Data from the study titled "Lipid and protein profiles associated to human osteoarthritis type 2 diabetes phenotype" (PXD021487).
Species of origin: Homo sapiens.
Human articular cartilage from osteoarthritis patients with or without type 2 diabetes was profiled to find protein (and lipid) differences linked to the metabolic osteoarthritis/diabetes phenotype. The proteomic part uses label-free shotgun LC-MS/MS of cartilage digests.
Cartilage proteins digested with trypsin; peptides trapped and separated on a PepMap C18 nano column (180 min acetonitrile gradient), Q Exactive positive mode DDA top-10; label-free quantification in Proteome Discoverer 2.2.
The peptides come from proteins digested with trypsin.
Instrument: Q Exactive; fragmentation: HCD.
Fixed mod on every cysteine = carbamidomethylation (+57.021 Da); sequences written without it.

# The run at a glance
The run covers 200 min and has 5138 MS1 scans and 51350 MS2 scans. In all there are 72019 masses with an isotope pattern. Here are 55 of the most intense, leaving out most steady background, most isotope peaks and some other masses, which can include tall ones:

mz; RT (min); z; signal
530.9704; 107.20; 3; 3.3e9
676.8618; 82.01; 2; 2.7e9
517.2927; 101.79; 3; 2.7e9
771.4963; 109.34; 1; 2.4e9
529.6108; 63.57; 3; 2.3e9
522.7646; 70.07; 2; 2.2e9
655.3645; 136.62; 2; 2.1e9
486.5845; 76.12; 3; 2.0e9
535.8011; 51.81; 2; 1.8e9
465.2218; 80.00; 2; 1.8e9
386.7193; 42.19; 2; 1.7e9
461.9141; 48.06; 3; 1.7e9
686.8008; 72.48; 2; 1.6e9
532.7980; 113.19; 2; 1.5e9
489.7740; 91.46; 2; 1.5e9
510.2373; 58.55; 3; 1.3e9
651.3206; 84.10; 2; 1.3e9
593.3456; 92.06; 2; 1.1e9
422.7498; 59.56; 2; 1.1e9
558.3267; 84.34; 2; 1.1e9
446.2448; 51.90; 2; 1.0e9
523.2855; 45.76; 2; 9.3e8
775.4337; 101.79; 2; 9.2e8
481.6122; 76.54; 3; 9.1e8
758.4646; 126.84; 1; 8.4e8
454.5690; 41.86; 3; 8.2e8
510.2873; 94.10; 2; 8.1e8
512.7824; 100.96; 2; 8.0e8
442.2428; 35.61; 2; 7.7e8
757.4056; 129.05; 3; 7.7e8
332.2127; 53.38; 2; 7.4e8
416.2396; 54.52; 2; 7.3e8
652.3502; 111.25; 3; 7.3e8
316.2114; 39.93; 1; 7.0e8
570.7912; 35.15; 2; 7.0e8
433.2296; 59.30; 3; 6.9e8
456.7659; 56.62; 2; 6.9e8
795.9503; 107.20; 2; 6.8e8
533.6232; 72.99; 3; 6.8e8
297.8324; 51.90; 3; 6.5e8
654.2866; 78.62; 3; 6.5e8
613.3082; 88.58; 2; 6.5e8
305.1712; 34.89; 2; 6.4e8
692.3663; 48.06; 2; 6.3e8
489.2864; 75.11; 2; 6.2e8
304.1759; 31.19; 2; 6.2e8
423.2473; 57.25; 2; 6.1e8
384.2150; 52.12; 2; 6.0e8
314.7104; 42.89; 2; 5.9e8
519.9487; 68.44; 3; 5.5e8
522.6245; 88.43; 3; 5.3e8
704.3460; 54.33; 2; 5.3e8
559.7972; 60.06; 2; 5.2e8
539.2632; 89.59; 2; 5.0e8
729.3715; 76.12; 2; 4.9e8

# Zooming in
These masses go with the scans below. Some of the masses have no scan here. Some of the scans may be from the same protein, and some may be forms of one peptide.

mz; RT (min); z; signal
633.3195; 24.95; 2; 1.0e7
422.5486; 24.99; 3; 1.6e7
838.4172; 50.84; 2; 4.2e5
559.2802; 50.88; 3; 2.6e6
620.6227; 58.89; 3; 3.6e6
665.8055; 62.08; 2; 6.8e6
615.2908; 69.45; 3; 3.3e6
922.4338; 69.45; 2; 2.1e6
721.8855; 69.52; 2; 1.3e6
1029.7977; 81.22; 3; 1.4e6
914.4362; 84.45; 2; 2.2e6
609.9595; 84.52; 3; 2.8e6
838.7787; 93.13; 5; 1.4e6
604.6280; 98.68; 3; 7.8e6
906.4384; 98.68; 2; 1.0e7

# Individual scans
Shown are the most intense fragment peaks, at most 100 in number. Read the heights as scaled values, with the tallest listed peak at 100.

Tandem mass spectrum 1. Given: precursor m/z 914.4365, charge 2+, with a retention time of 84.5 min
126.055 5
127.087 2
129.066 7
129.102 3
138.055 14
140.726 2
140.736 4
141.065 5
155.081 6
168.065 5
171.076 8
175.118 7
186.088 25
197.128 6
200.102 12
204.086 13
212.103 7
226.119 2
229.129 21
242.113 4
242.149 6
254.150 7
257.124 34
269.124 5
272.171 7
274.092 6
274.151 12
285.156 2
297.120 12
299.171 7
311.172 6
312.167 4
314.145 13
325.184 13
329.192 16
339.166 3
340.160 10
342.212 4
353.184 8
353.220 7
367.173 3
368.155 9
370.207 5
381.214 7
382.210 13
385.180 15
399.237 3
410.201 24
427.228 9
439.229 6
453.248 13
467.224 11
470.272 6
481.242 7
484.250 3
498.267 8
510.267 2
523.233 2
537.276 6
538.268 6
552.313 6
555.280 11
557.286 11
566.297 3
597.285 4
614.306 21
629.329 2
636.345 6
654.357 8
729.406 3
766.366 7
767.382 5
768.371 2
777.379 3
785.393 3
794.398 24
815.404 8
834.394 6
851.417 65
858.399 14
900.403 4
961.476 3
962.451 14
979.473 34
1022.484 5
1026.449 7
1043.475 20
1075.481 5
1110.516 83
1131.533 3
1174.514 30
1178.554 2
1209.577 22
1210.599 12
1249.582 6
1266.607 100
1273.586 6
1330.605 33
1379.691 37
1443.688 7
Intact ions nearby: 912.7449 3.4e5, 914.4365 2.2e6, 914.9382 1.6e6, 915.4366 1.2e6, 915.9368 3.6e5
Proposed peptide: AGGAQLGVMQGPM[Oxidation]GPMGPR (0.99)
Identified fragments:
ion	m/z
y13-64	1266.607
y11-64	1110.516
y9-64	851.417
y14-64	1379.691
y10-64	979.473
b4	257.124
y13	1330.605
y11	1174.514
b3	186.088
y8-64	794.398
y12-64	1209.577
y6	614.306
a4	229.129
y10	1043.475
y3	329.192
b5	385.180
y8	858.399
internal-GGAQ	314.145
y5	557.286
b5-17	368.155
b6	498.267
b8	654.357
y14	1443.688
b2	129.066
y10-17	1026.449
internal-QLG	299.171
y1	175.118
b6-17	481.242
y2	272.171
y12	1273.586
b7-18	537.276
a6	470.272
b8-18	636.345
internal-GAQL	370.207
b9-18	767.382
y6-17	597.285
y3-17	312.167
b9	785.393
b5-18	367.173
b9-17	768.371

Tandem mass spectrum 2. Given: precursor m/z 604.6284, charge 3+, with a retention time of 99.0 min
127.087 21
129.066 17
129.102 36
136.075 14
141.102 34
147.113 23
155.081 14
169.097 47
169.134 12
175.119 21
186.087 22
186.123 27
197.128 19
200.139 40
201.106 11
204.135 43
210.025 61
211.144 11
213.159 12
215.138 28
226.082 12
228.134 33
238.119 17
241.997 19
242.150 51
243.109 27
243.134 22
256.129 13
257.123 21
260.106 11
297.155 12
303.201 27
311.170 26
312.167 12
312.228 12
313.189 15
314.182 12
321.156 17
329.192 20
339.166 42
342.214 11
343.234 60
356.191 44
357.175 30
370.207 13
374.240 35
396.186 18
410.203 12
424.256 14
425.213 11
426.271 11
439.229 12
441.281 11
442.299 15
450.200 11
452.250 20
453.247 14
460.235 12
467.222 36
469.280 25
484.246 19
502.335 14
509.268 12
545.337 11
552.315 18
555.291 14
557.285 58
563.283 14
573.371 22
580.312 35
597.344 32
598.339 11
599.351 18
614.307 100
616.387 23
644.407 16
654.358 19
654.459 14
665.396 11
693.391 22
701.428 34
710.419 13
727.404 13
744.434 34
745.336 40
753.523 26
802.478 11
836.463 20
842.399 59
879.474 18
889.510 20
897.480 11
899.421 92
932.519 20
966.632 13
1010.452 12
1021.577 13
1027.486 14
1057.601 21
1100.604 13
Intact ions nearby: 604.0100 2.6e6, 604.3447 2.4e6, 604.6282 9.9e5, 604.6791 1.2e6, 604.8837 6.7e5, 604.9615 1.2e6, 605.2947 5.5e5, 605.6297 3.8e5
Against scan 1, the neutral mass is about 16.00 Da lighter. The peaks in common include scan 1's b2, b3, b4, b8, y1, y3, y5 and y6. Moved by the same mass: scan 1's y8 to 842.399, y10 to 1027.486.
Proposed peptide: AGGAQLGVMQGPMGPMGPR (0.99)
Identified fragments:
ion	m/z
y6	614.307
y9	899.421
y8	842.399
y5	557.285
y7	745.336
b3	186.087
y1	175.119
b4	257.123
y3	329.192
b8	654.358
b2	129.066
internal-AQL	313.189
y10	1027.486
b7	555.291
internal-GAQL	370.207
y3-17	312.167
y4	460.235
y10-17	1010.452

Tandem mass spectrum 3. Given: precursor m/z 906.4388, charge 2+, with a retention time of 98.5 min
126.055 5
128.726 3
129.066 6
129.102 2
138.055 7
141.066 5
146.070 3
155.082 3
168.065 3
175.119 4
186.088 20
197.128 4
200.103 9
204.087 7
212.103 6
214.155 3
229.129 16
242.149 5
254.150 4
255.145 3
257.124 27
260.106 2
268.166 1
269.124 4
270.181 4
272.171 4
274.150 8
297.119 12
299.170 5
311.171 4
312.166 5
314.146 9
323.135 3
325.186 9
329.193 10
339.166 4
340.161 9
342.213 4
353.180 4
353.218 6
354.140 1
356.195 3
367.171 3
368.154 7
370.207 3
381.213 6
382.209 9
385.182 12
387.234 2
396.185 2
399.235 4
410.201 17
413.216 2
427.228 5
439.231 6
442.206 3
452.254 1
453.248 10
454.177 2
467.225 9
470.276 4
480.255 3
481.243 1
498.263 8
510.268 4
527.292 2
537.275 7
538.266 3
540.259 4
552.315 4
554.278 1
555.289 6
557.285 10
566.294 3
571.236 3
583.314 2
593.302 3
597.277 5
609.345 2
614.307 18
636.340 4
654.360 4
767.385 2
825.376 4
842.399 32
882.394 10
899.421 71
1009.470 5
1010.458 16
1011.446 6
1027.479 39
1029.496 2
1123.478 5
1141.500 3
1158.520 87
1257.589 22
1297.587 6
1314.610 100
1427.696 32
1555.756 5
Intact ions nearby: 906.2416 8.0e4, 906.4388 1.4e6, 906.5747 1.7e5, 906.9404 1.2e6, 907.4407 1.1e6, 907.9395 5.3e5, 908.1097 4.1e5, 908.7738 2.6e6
The same neutral mass as scan 2, at another charge. Shared peaks include scan 2's b8, y1, y3, y5, y6, y8, y9 and y10.
Proposed peptide: AGGAQLGVMQGPMGPMGPR (0.99)
Identified fragments:
ion	m/z
y13	1314.610
y11	1158.520
y9	899.421
y10	1027.479
y8	842.399
y14	1427.696
b4	257.124
y12	1257.589
b3	186.088
y6	614.307
a4	229.129
y10-17	1010.458
b5	385.182
y9-17	882.394
y5	557.285
y3	329.193
internal-GGAQ	314.146
internal-AQ	200.103
b6	498.263
b7-18	537.275
b5-17	368.154
b2	129.066
y13-17	1297.587
b7	555.289
y6-17	597.277
y15	1555.756
internal-QL	242.149
y3-17	312.166
internal-QLG	299.170
b8	654.360
b8-18	636.340
y2	272.171
y5-17	540.259
y1	175.119
y8-17	825.376
internal-LGV	270.181
internal-GAQL	370.207
b7-17	538.266
internal-GP	155.082
b5-18	367.171
internal-QL-28	214.155
internal-PMGPMG	571.236
y11-17	1141.500
b6-18	480.255
y2-17	255.145
a7	527.292
b9-18	767.385
internal-MQ	260.106
b6-17	481.243

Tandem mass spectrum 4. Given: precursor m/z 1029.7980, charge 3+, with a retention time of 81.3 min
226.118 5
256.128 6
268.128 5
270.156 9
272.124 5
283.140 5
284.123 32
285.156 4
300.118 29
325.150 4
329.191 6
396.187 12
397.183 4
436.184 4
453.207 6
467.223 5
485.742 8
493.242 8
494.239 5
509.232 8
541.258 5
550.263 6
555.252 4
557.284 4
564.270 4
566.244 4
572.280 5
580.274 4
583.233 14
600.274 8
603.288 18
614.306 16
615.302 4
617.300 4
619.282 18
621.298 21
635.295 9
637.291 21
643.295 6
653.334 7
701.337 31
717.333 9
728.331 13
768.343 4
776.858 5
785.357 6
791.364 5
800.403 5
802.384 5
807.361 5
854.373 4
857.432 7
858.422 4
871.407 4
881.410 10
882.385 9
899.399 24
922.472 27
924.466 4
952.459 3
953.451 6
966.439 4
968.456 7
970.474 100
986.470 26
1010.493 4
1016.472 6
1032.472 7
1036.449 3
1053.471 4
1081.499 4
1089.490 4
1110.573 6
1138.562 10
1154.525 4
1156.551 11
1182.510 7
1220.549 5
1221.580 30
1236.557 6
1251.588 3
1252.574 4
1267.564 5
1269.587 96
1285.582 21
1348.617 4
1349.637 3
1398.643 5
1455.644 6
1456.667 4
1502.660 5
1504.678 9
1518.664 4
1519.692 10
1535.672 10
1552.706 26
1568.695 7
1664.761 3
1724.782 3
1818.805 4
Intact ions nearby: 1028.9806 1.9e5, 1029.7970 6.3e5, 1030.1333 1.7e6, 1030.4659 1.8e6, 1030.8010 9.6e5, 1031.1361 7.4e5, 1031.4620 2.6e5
Proposed peptide: GPP[Oxidation]GPAGAP[Oxidation]GP[Oxidation]QGFQGNPGEP[Oxidation]GEP[Oxidation]GVSGPMGPR (0.70)
Identified fragments:
ion	m/z
y10	970.474
y13	1269.587
internal-P[Oxidation]GP[Oxidation]	284.123
y7	701.337
internal-GEP[Oxidation]	300.118
y16	1552.706
b8	621.298
b8-18	603.288
y6	614.306
internal-PGEP[Oxidation]GE	583.233
y15(2+)	728.331
internal-P[Oxidation]GPAG	396.187
y12	1156.551
b17	1535.672
y13(2+)	635.295
y10(2+)	485.742
b6	493.242
y9	857.432
b12	1032.472
y3	329.191
b14	1236.557
y15	1455.644
y10-17	953.451
b7	550.263
y11-18(2+)	541.258
internal-GPA	226.118
y14	1398.643
y8	800.403
b3	268.128
internal-P[Oxidation]GPAGA	467.223
y16(2+)	776.858
b10	791.364
internal-GPAG	283.140
b4	325.150
internal-QGNP	397.183
y13-17	1252.574
y16-17(2+)	768.343
b17-17	1518.664
y5	557.284
y11-18	1081.499
b20	1818.805
b13	1089.490
y10-18	952.459
y13-18	1251.588

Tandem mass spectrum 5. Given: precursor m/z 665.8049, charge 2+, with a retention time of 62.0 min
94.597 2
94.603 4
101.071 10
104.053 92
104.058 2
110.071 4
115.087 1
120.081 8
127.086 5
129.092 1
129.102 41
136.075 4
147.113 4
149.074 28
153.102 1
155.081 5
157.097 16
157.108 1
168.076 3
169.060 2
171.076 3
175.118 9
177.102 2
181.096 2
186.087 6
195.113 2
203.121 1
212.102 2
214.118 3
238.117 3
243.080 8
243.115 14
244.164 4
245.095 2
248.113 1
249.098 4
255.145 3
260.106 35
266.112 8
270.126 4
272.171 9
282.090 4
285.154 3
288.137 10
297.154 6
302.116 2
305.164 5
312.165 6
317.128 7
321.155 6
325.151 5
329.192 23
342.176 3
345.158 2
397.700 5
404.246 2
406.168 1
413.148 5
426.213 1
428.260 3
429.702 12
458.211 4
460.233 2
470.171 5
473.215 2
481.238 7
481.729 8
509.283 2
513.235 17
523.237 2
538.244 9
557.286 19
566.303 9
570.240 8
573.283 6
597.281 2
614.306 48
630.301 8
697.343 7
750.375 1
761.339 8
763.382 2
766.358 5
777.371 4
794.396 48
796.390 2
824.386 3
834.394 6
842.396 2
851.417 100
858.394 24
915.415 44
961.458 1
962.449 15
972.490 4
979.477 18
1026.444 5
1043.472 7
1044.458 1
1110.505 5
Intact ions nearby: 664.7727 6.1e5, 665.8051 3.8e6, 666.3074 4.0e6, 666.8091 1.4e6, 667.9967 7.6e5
Relative to scan 1, this peptide measures about 497.26 Da lighter. The peaks in common include that scan's y1, y2, y3, y5, y6, y8 and y10. Shifted by that mass: that scan's b8 to 157.097 (b2 here), b9 to 288.137 (b3 here).
Proposed peptide: GVMQGPM[Oxidation]GPMGPR (0.95)
Identified fragments:
ion	m/z
y9-64	851.417
imm M	104.053
y6	614.306
y8-64	794.396
y9	915.415
a2	129.102
internal-MQ	260.106
y8	858.394
y3	329.192
y5	557.286
y10-64	979.477
b2	157.097
y8(2+)	429.702
b3	288.137
imm Q	101.071
y2	272.171
y1	175.118
y7	761.339
y7-64	697.343
y10	1043.472
internal-MQG	317.128
internal-QG	186.087
y3-17	312.165
y8-64(2+)	397.700
internal-GP-28	127.086
internal-GP	155.081
y10-17	1026.444
y9(2+)	458.211
b3-18	270.126
y2-17	255.145
internal-PM[Oxidation]	245.095
internal-GPM[Oxidation]	302.116
y6-17	597.281
b5	473.215
y4	460.233
y9-64(2+)	426.213
y1-18	157.108

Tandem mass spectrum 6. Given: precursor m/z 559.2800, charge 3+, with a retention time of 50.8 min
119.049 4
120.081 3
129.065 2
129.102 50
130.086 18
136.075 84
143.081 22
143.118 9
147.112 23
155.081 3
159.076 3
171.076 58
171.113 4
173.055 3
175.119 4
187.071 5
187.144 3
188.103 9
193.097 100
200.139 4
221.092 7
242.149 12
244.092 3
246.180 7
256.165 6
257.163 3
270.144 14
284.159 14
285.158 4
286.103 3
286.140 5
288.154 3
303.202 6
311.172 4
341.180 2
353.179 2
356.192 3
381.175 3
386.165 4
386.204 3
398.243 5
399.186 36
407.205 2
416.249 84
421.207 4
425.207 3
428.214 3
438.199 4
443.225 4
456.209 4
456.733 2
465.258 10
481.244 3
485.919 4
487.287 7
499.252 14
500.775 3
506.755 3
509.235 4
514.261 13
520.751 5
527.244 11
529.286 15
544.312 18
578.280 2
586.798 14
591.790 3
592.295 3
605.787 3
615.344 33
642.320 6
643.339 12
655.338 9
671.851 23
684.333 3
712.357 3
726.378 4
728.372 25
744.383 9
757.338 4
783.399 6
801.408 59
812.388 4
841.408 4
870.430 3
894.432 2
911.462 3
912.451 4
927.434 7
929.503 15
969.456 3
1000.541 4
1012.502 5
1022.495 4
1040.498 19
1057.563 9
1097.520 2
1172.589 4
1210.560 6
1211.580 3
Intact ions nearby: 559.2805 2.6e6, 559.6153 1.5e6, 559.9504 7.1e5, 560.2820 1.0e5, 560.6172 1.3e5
Proposed peptide: GYP[Oxidation]GLDGAKGEAGAP[Oxidation]GVK (0.90)
Identified fragments:
ion	m/z
a2	193.097
imm Y	136.075
y4	416.249
y9	801.408
internal-P[Oxidation]G	171.076
y1-18	129.102
internal-P[Oxidation]GLD	399.186
y7	615.344
y16(2+)	728.372
y1	147.112
y15(2+)	671.851
internal-P[Oxidation]G-28	143.081
y6	544.312
y1-17	130.086
y12(2+)	529.286
y10	929.503
internal-P[Oxidation]GV	270.144
y13(2+)	586.798
internal-P[Oxidation]GL	284.159
y14(2+)	643.339
internal-P[Oxidation]GLDGA	527.244
y10(2+)	465.258
y12	1057.563
y8	744.383
internal-GL-28	143.118
y2	246.180
b2	221.092
y5	487.287
y9-18	783.399
y3	303.202
internal-GLD	286.140
internal-GE	187.071
y16(3+)	485.919
internal-GL	171.113
internal-P[Oxidation]GLDG	456.209
y11	1000.541
y13	1172.589
internal-AK	200.139
y8-18	726.378
internal-AKGE	386.204
internal-GE-28	159.076
internal-GAK	257.163
internal-DG	173.055
internal-DGA	244.092
y11(2+)	500.775
internal-AP[Oxidation]GV	341.180
y13-17(2+)	578.280
internal-GA	129.065

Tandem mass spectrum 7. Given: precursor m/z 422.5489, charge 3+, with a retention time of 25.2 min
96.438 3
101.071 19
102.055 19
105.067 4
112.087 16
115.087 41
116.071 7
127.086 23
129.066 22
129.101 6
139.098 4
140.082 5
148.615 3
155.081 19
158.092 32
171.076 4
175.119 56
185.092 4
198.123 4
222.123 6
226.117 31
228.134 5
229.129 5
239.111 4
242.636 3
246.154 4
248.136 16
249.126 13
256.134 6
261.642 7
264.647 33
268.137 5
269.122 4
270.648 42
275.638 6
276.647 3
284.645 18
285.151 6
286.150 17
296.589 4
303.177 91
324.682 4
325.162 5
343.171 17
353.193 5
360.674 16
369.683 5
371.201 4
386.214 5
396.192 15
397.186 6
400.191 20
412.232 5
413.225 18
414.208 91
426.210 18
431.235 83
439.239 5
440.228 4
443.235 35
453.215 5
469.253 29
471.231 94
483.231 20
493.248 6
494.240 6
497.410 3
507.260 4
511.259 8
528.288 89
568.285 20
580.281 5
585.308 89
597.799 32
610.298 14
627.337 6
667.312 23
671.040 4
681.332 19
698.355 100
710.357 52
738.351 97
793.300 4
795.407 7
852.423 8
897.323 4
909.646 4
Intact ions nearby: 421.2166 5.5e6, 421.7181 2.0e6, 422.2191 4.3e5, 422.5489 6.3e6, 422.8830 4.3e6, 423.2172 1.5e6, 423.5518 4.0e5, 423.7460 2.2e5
Proposed peptide: AGERGPP[Oxidation]GPQGAR (0.90)
Identified fragments:
ion	m/z
y7	698.355
b8	738.351
b5	471.231
b4	414.208
y3	303.177
y5	528.288
y6	585.308
y4	431.235
y1	175.119
a8	710.357
a5	443.235
y5(2+)	264.647
y12(2+)	597.799
y1-17	158.092
internal-PQ	226.117
internal-GP-28	127.086
b2	129.066
internal-GERG	400.191
b6	568.285
b7	681.332
internal-GP	155.081
a2	101.071
imm E	102.055
b6(2+)	284.645
y4-18	413.225
y3-17	286.150
internal-GER	343.171
b8-18(2+)	360.674
imm R-17	112.087
y9	852.423
y5-17	511.259
y8	795.407
y5-17(2+)	256.134
b6-18(2+)	275.638
b4-17	397.186
b5-18	453.215
b8(2+)	369.683
internal-GER-18	325.162
y2-17	229.129
a4	386.214
y2	246.154
internal-P[Oxidation]G	171.076
internal-PQ-28	198.123

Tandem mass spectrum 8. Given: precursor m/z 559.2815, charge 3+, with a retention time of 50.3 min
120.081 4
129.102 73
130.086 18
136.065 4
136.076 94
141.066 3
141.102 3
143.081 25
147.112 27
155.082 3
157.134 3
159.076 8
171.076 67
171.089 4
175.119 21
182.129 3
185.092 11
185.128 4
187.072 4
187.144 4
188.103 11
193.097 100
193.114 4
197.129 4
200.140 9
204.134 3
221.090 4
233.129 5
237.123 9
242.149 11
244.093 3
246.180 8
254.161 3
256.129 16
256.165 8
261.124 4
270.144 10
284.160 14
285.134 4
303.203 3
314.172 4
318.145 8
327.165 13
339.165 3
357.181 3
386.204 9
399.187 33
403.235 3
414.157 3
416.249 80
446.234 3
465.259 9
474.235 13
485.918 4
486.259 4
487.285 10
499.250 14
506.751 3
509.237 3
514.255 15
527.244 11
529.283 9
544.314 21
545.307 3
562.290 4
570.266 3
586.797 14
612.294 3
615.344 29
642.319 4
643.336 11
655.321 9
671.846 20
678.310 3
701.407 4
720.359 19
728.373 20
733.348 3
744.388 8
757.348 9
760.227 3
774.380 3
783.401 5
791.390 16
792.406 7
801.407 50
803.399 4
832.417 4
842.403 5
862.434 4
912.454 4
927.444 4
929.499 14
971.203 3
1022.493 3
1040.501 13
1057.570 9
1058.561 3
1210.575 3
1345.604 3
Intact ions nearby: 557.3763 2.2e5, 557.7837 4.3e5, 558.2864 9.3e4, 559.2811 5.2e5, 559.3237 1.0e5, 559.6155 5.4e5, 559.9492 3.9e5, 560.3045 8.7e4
The same precursor as scan 6. Shared peaks include scan 6's y10(2+), y12, y12(2+), y13(2+), y14(2+), y15(2+), y16(2+) and y16(3+).
Proposed peptide: GYP[Oxidation]GLDGAKGEAGAP[Oxidation]GVK (0.75)
Identified fragments:
ion	m/z
a2	193.097
imm Y	136.076
y4	416.249
y1-18	129.102
internal-P[Oxidation]G	171.076
y9	801.407
internal-P[Oxidation]GLD	399.187
y7	615.344
y1	147.112
internal-P[Oxidation]G-28	143.081
y6	544.314
y15(2+)	671.846
y16(2+)	728.373
y1-17	130.086
y13(2+)	586.797
internal-P[Oxidation]GL	284.160
y10	929.499
internal-AP[Oxidation]	185.092
internal-P[Oxidation]GLDGA	527.244
y14(2+)	643.336
internal-P[Oxidation]GV	270.144
y5	487.285
y12	1057.570
internal-AK	200.140
y12(2+)	529.283
y10(2+)	465.259
internal-AKGE	386.204
y8	744.388
internal-GE-28	159.076
y2	246.180
y9-18	783.401
b2	221.090
internal-GE	187.072
y16(3+)	485.918
y3	303.203
b15-18(2+)	678.310
internal-DGA	244.093

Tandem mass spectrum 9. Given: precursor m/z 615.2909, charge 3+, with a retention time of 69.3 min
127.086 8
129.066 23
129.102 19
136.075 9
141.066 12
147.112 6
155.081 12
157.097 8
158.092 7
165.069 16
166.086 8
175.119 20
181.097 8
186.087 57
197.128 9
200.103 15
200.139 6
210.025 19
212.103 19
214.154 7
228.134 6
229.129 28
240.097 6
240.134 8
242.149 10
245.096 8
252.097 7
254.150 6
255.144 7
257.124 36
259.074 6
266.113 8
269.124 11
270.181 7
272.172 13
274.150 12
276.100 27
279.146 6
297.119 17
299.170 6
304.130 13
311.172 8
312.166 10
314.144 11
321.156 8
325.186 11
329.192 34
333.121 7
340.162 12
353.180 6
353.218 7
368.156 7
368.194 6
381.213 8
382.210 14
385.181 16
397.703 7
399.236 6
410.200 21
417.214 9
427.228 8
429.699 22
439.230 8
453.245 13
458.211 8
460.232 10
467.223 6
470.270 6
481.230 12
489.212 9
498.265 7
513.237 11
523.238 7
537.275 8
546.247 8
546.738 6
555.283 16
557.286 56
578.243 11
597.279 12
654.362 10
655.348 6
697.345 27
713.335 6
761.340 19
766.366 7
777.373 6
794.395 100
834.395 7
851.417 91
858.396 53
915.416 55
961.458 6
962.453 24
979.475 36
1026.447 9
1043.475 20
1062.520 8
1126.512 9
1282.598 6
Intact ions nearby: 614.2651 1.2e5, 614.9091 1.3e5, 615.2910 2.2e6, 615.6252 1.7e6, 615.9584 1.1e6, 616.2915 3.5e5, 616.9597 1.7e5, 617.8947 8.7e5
Compared with scan 1, this peptide measures about 15.99 Da heavier. Shared peaks include scan 1's b6, b8, y1, y2, y3, y5, y8 and y10.
Proposed peptide: AGGAQLGVM[Oxidation]QGPM[Oxidation]GPMGPR (0.99)
Identified fragments:
ion	m/z
y8-64	794.395
y9-64	851.417
b3	186.087
y5	557.286
y9	915.416
y8	858.396
y10-64	979.475
b4	257.124
y3	329.192
a4	229.129
y7-64	697.345
b2	129.066
y8(2+)	429.699
y10	1043.475
y1	175.119
y7	761.340
b5	385.181
b7	555.283
y2	272.172
internal-GVM[Oxidation]	304.130
y6-17	597.279
internal-GGAQ	314.144
y4	460.232
y3-17	312.166
b8	654.362
y10-17	1026.447
internal-LGVM[Oxidation]	417.214
y11-64	1126.512
b7-18	537.275
y9(2+)	458.211
y8-64(2+)	397.703
internal-LGV	270.181
a3	158.092
b5-17	368.156
internal-M[Oxidation]QG	333.121
y2-17	255.144
b6	498.265
y5(2+)	279.146
a6	470.270
internal-QLG	299.170
y13-64	1282.598

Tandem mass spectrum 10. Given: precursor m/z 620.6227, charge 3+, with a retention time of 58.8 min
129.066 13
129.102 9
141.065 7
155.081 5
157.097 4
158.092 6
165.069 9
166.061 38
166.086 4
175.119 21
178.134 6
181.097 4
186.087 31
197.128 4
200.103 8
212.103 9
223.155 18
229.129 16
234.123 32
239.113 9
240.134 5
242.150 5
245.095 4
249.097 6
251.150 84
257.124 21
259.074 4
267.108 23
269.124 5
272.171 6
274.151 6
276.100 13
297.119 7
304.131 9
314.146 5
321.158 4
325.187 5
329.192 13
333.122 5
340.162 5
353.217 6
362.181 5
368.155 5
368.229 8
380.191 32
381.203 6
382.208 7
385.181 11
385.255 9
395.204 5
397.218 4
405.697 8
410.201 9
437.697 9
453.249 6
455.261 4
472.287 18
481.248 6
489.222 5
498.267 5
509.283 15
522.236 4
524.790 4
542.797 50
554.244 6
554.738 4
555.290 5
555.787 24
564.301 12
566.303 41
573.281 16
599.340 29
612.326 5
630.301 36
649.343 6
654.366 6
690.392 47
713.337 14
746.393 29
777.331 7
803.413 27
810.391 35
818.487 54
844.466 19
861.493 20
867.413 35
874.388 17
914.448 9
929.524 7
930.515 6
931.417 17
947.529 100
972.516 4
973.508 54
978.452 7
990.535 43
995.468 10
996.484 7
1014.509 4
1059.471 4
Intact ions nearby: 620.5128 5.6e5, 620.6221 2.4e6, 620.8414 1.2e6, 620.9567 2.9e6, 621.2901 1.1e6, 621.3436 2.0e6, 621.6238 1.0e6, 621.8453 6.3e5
Proposed peptide: AGGAQLGVM[Oxidation]QGPM[Oxidation]GPM[Oxidation]GPR (0.45); AGGAQLGVM[Oxidation]QGPM[Oxidation]GP[Oxidation]MGPR (0.20); AGGAQLGVM[Oxidation]QGP[Oxidation]MGPM[Oxidation]GPR (0.05)
Identified fragments, assuming the first:
ion	m/z
y6-64	566.303
y6	630.301
y8-64	810.391
y9-64	867.413
b3	186.087
b4	257.124
y1	175.119
y8	874.388
y9	931.417
a4	229.129
y5	573.281
y5-64	509.283
y7-64	713.337
y3	329.192
b2	129.066
b5	385.181
y10-64	995.468
y8(2+)	437.697
b4-18	239.113
y8-64(2+)	405.697
y7	777.331
a3	158.092
y2	272.171
b6	498.267
b7	555.290
b5-17	368.155
y10	1059.471

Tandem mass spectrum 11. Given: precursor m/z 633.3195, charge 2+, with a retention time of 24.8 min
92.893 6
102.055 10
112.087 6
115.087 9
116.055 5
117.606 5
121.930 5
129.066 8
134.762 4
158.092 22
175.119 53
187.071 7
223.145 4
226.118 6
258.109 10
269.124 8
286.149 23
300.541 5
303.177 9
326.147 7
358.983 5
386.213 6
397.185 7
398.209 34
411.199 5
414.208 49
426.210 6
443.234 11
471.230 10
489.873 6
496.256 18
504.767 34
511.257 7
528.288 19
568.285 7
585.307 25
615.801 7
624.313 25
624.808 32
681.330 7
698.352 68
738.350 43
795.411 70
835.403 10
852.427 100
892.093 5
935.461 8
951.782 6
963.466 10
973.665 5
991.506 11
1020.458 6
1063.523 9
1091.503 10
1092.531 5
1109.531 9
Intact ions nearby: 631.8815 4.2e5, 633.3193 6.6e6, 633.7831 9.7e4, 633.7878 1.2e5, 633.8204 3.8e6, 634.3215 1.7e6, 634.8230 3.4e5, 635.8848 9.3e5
Same neutral mass as scan 7, at another charge and at about the same time. The peaks in common include scan 7's b8, y1, y3, y5, y6, y7, y8 and y9.
Proposed peptide: AGERGPP[Oxidation]GPQGAR (0.90)
Identified fragments:
ion	m/z
y9	852.427
y8	795.411
y7	698.352
y1	175.119
b4	414.208
b8	738.350
y10(2+)	504.767
y8(2+)	398.209
prec-17(2+)	624.808
prec-18(2+)	624.313
y6	585.307
y3-17	286.149
y1-17	158.092
y5	528.288
y10-17(2+)	496.256
y10-17	991.506
a5	443.234
b3	258.109
imm E	102.055
b10	963.466
b9	835.403
b5	471.230
y3	303.177
b2	129.066
a10	935.461
internal-GE	187.071
y5-17	511.257
b7	681.330
b4-17	397.185
b6	568.285
a4	386.213
imm R-17	112.087
internal-PQ	226.118

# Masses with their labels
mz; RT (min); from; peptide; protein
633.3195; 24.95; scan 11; AGERGPP[Oxidation]GPQGAR; COL2A1
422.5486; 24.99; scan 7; AGERGPP[Oxidation]GPQGAR; COL2A1
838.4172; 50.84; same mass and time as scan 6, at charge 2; GYP[Oxidation]GLDGAKGEAGAP[Oxidation]GVK; COL2A1
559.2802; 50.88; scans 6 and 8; GYP[Oxidation]GLDGAKGEAGAP[Oxidation]GVK; COL2A1
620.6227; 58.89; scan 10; AGGAQLGVM[Oxidation]QGPM[Oxidation]GPM[Oxidation]GPR (only a guess); COL2A1, if the peptide is right
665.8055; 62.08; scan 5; GVMQGPM[Oxidation]GPMGPR; COL2A1
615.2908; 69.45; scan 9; AGGAQLGVM[Oxidation]QGPM[Oxidation]GPMGPR; COL2A1
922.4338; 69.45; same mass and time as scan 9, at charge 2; AGGAQLGVM[Oxidation]QGPM[Oxidation]GPMGPR; COL2A1
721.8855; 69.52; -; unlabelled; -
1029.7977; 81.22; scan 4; GPP[Oxidation]GPAGAP[Oxidation]GP[Oxidation]QGFQGNPGEP[Oxidation]GEP[Oxidation]GVSGPMGPR (uncertain); COL2A1, if the peptide is right
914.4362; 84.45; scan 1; AGGAQLGVMQGPM[Oxidation]GPMGPR; COL2A1
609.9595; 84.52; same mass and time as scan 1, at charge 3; AGGAQLGVMQGPM[Oxidation]GPMGPR; COL2A1
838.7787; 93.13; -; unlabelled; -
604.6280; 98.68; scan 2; AGGAQLGVMQGPMGPMGPR; COL2A1
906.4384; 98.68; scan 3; AGGAQLGVMQGPMGPMGPR; COL2A1

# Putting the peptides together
- Scans 1, 2, 3, 5, 6, 7, 9 and 11: 4 peptides of Collagen alpha-1(II) chain (COL2A1, P02458). These scans cover residues 191-209, 263-275 and 291-308 of its 1487 residues. Scans 4, 8 and 10 may belong here too.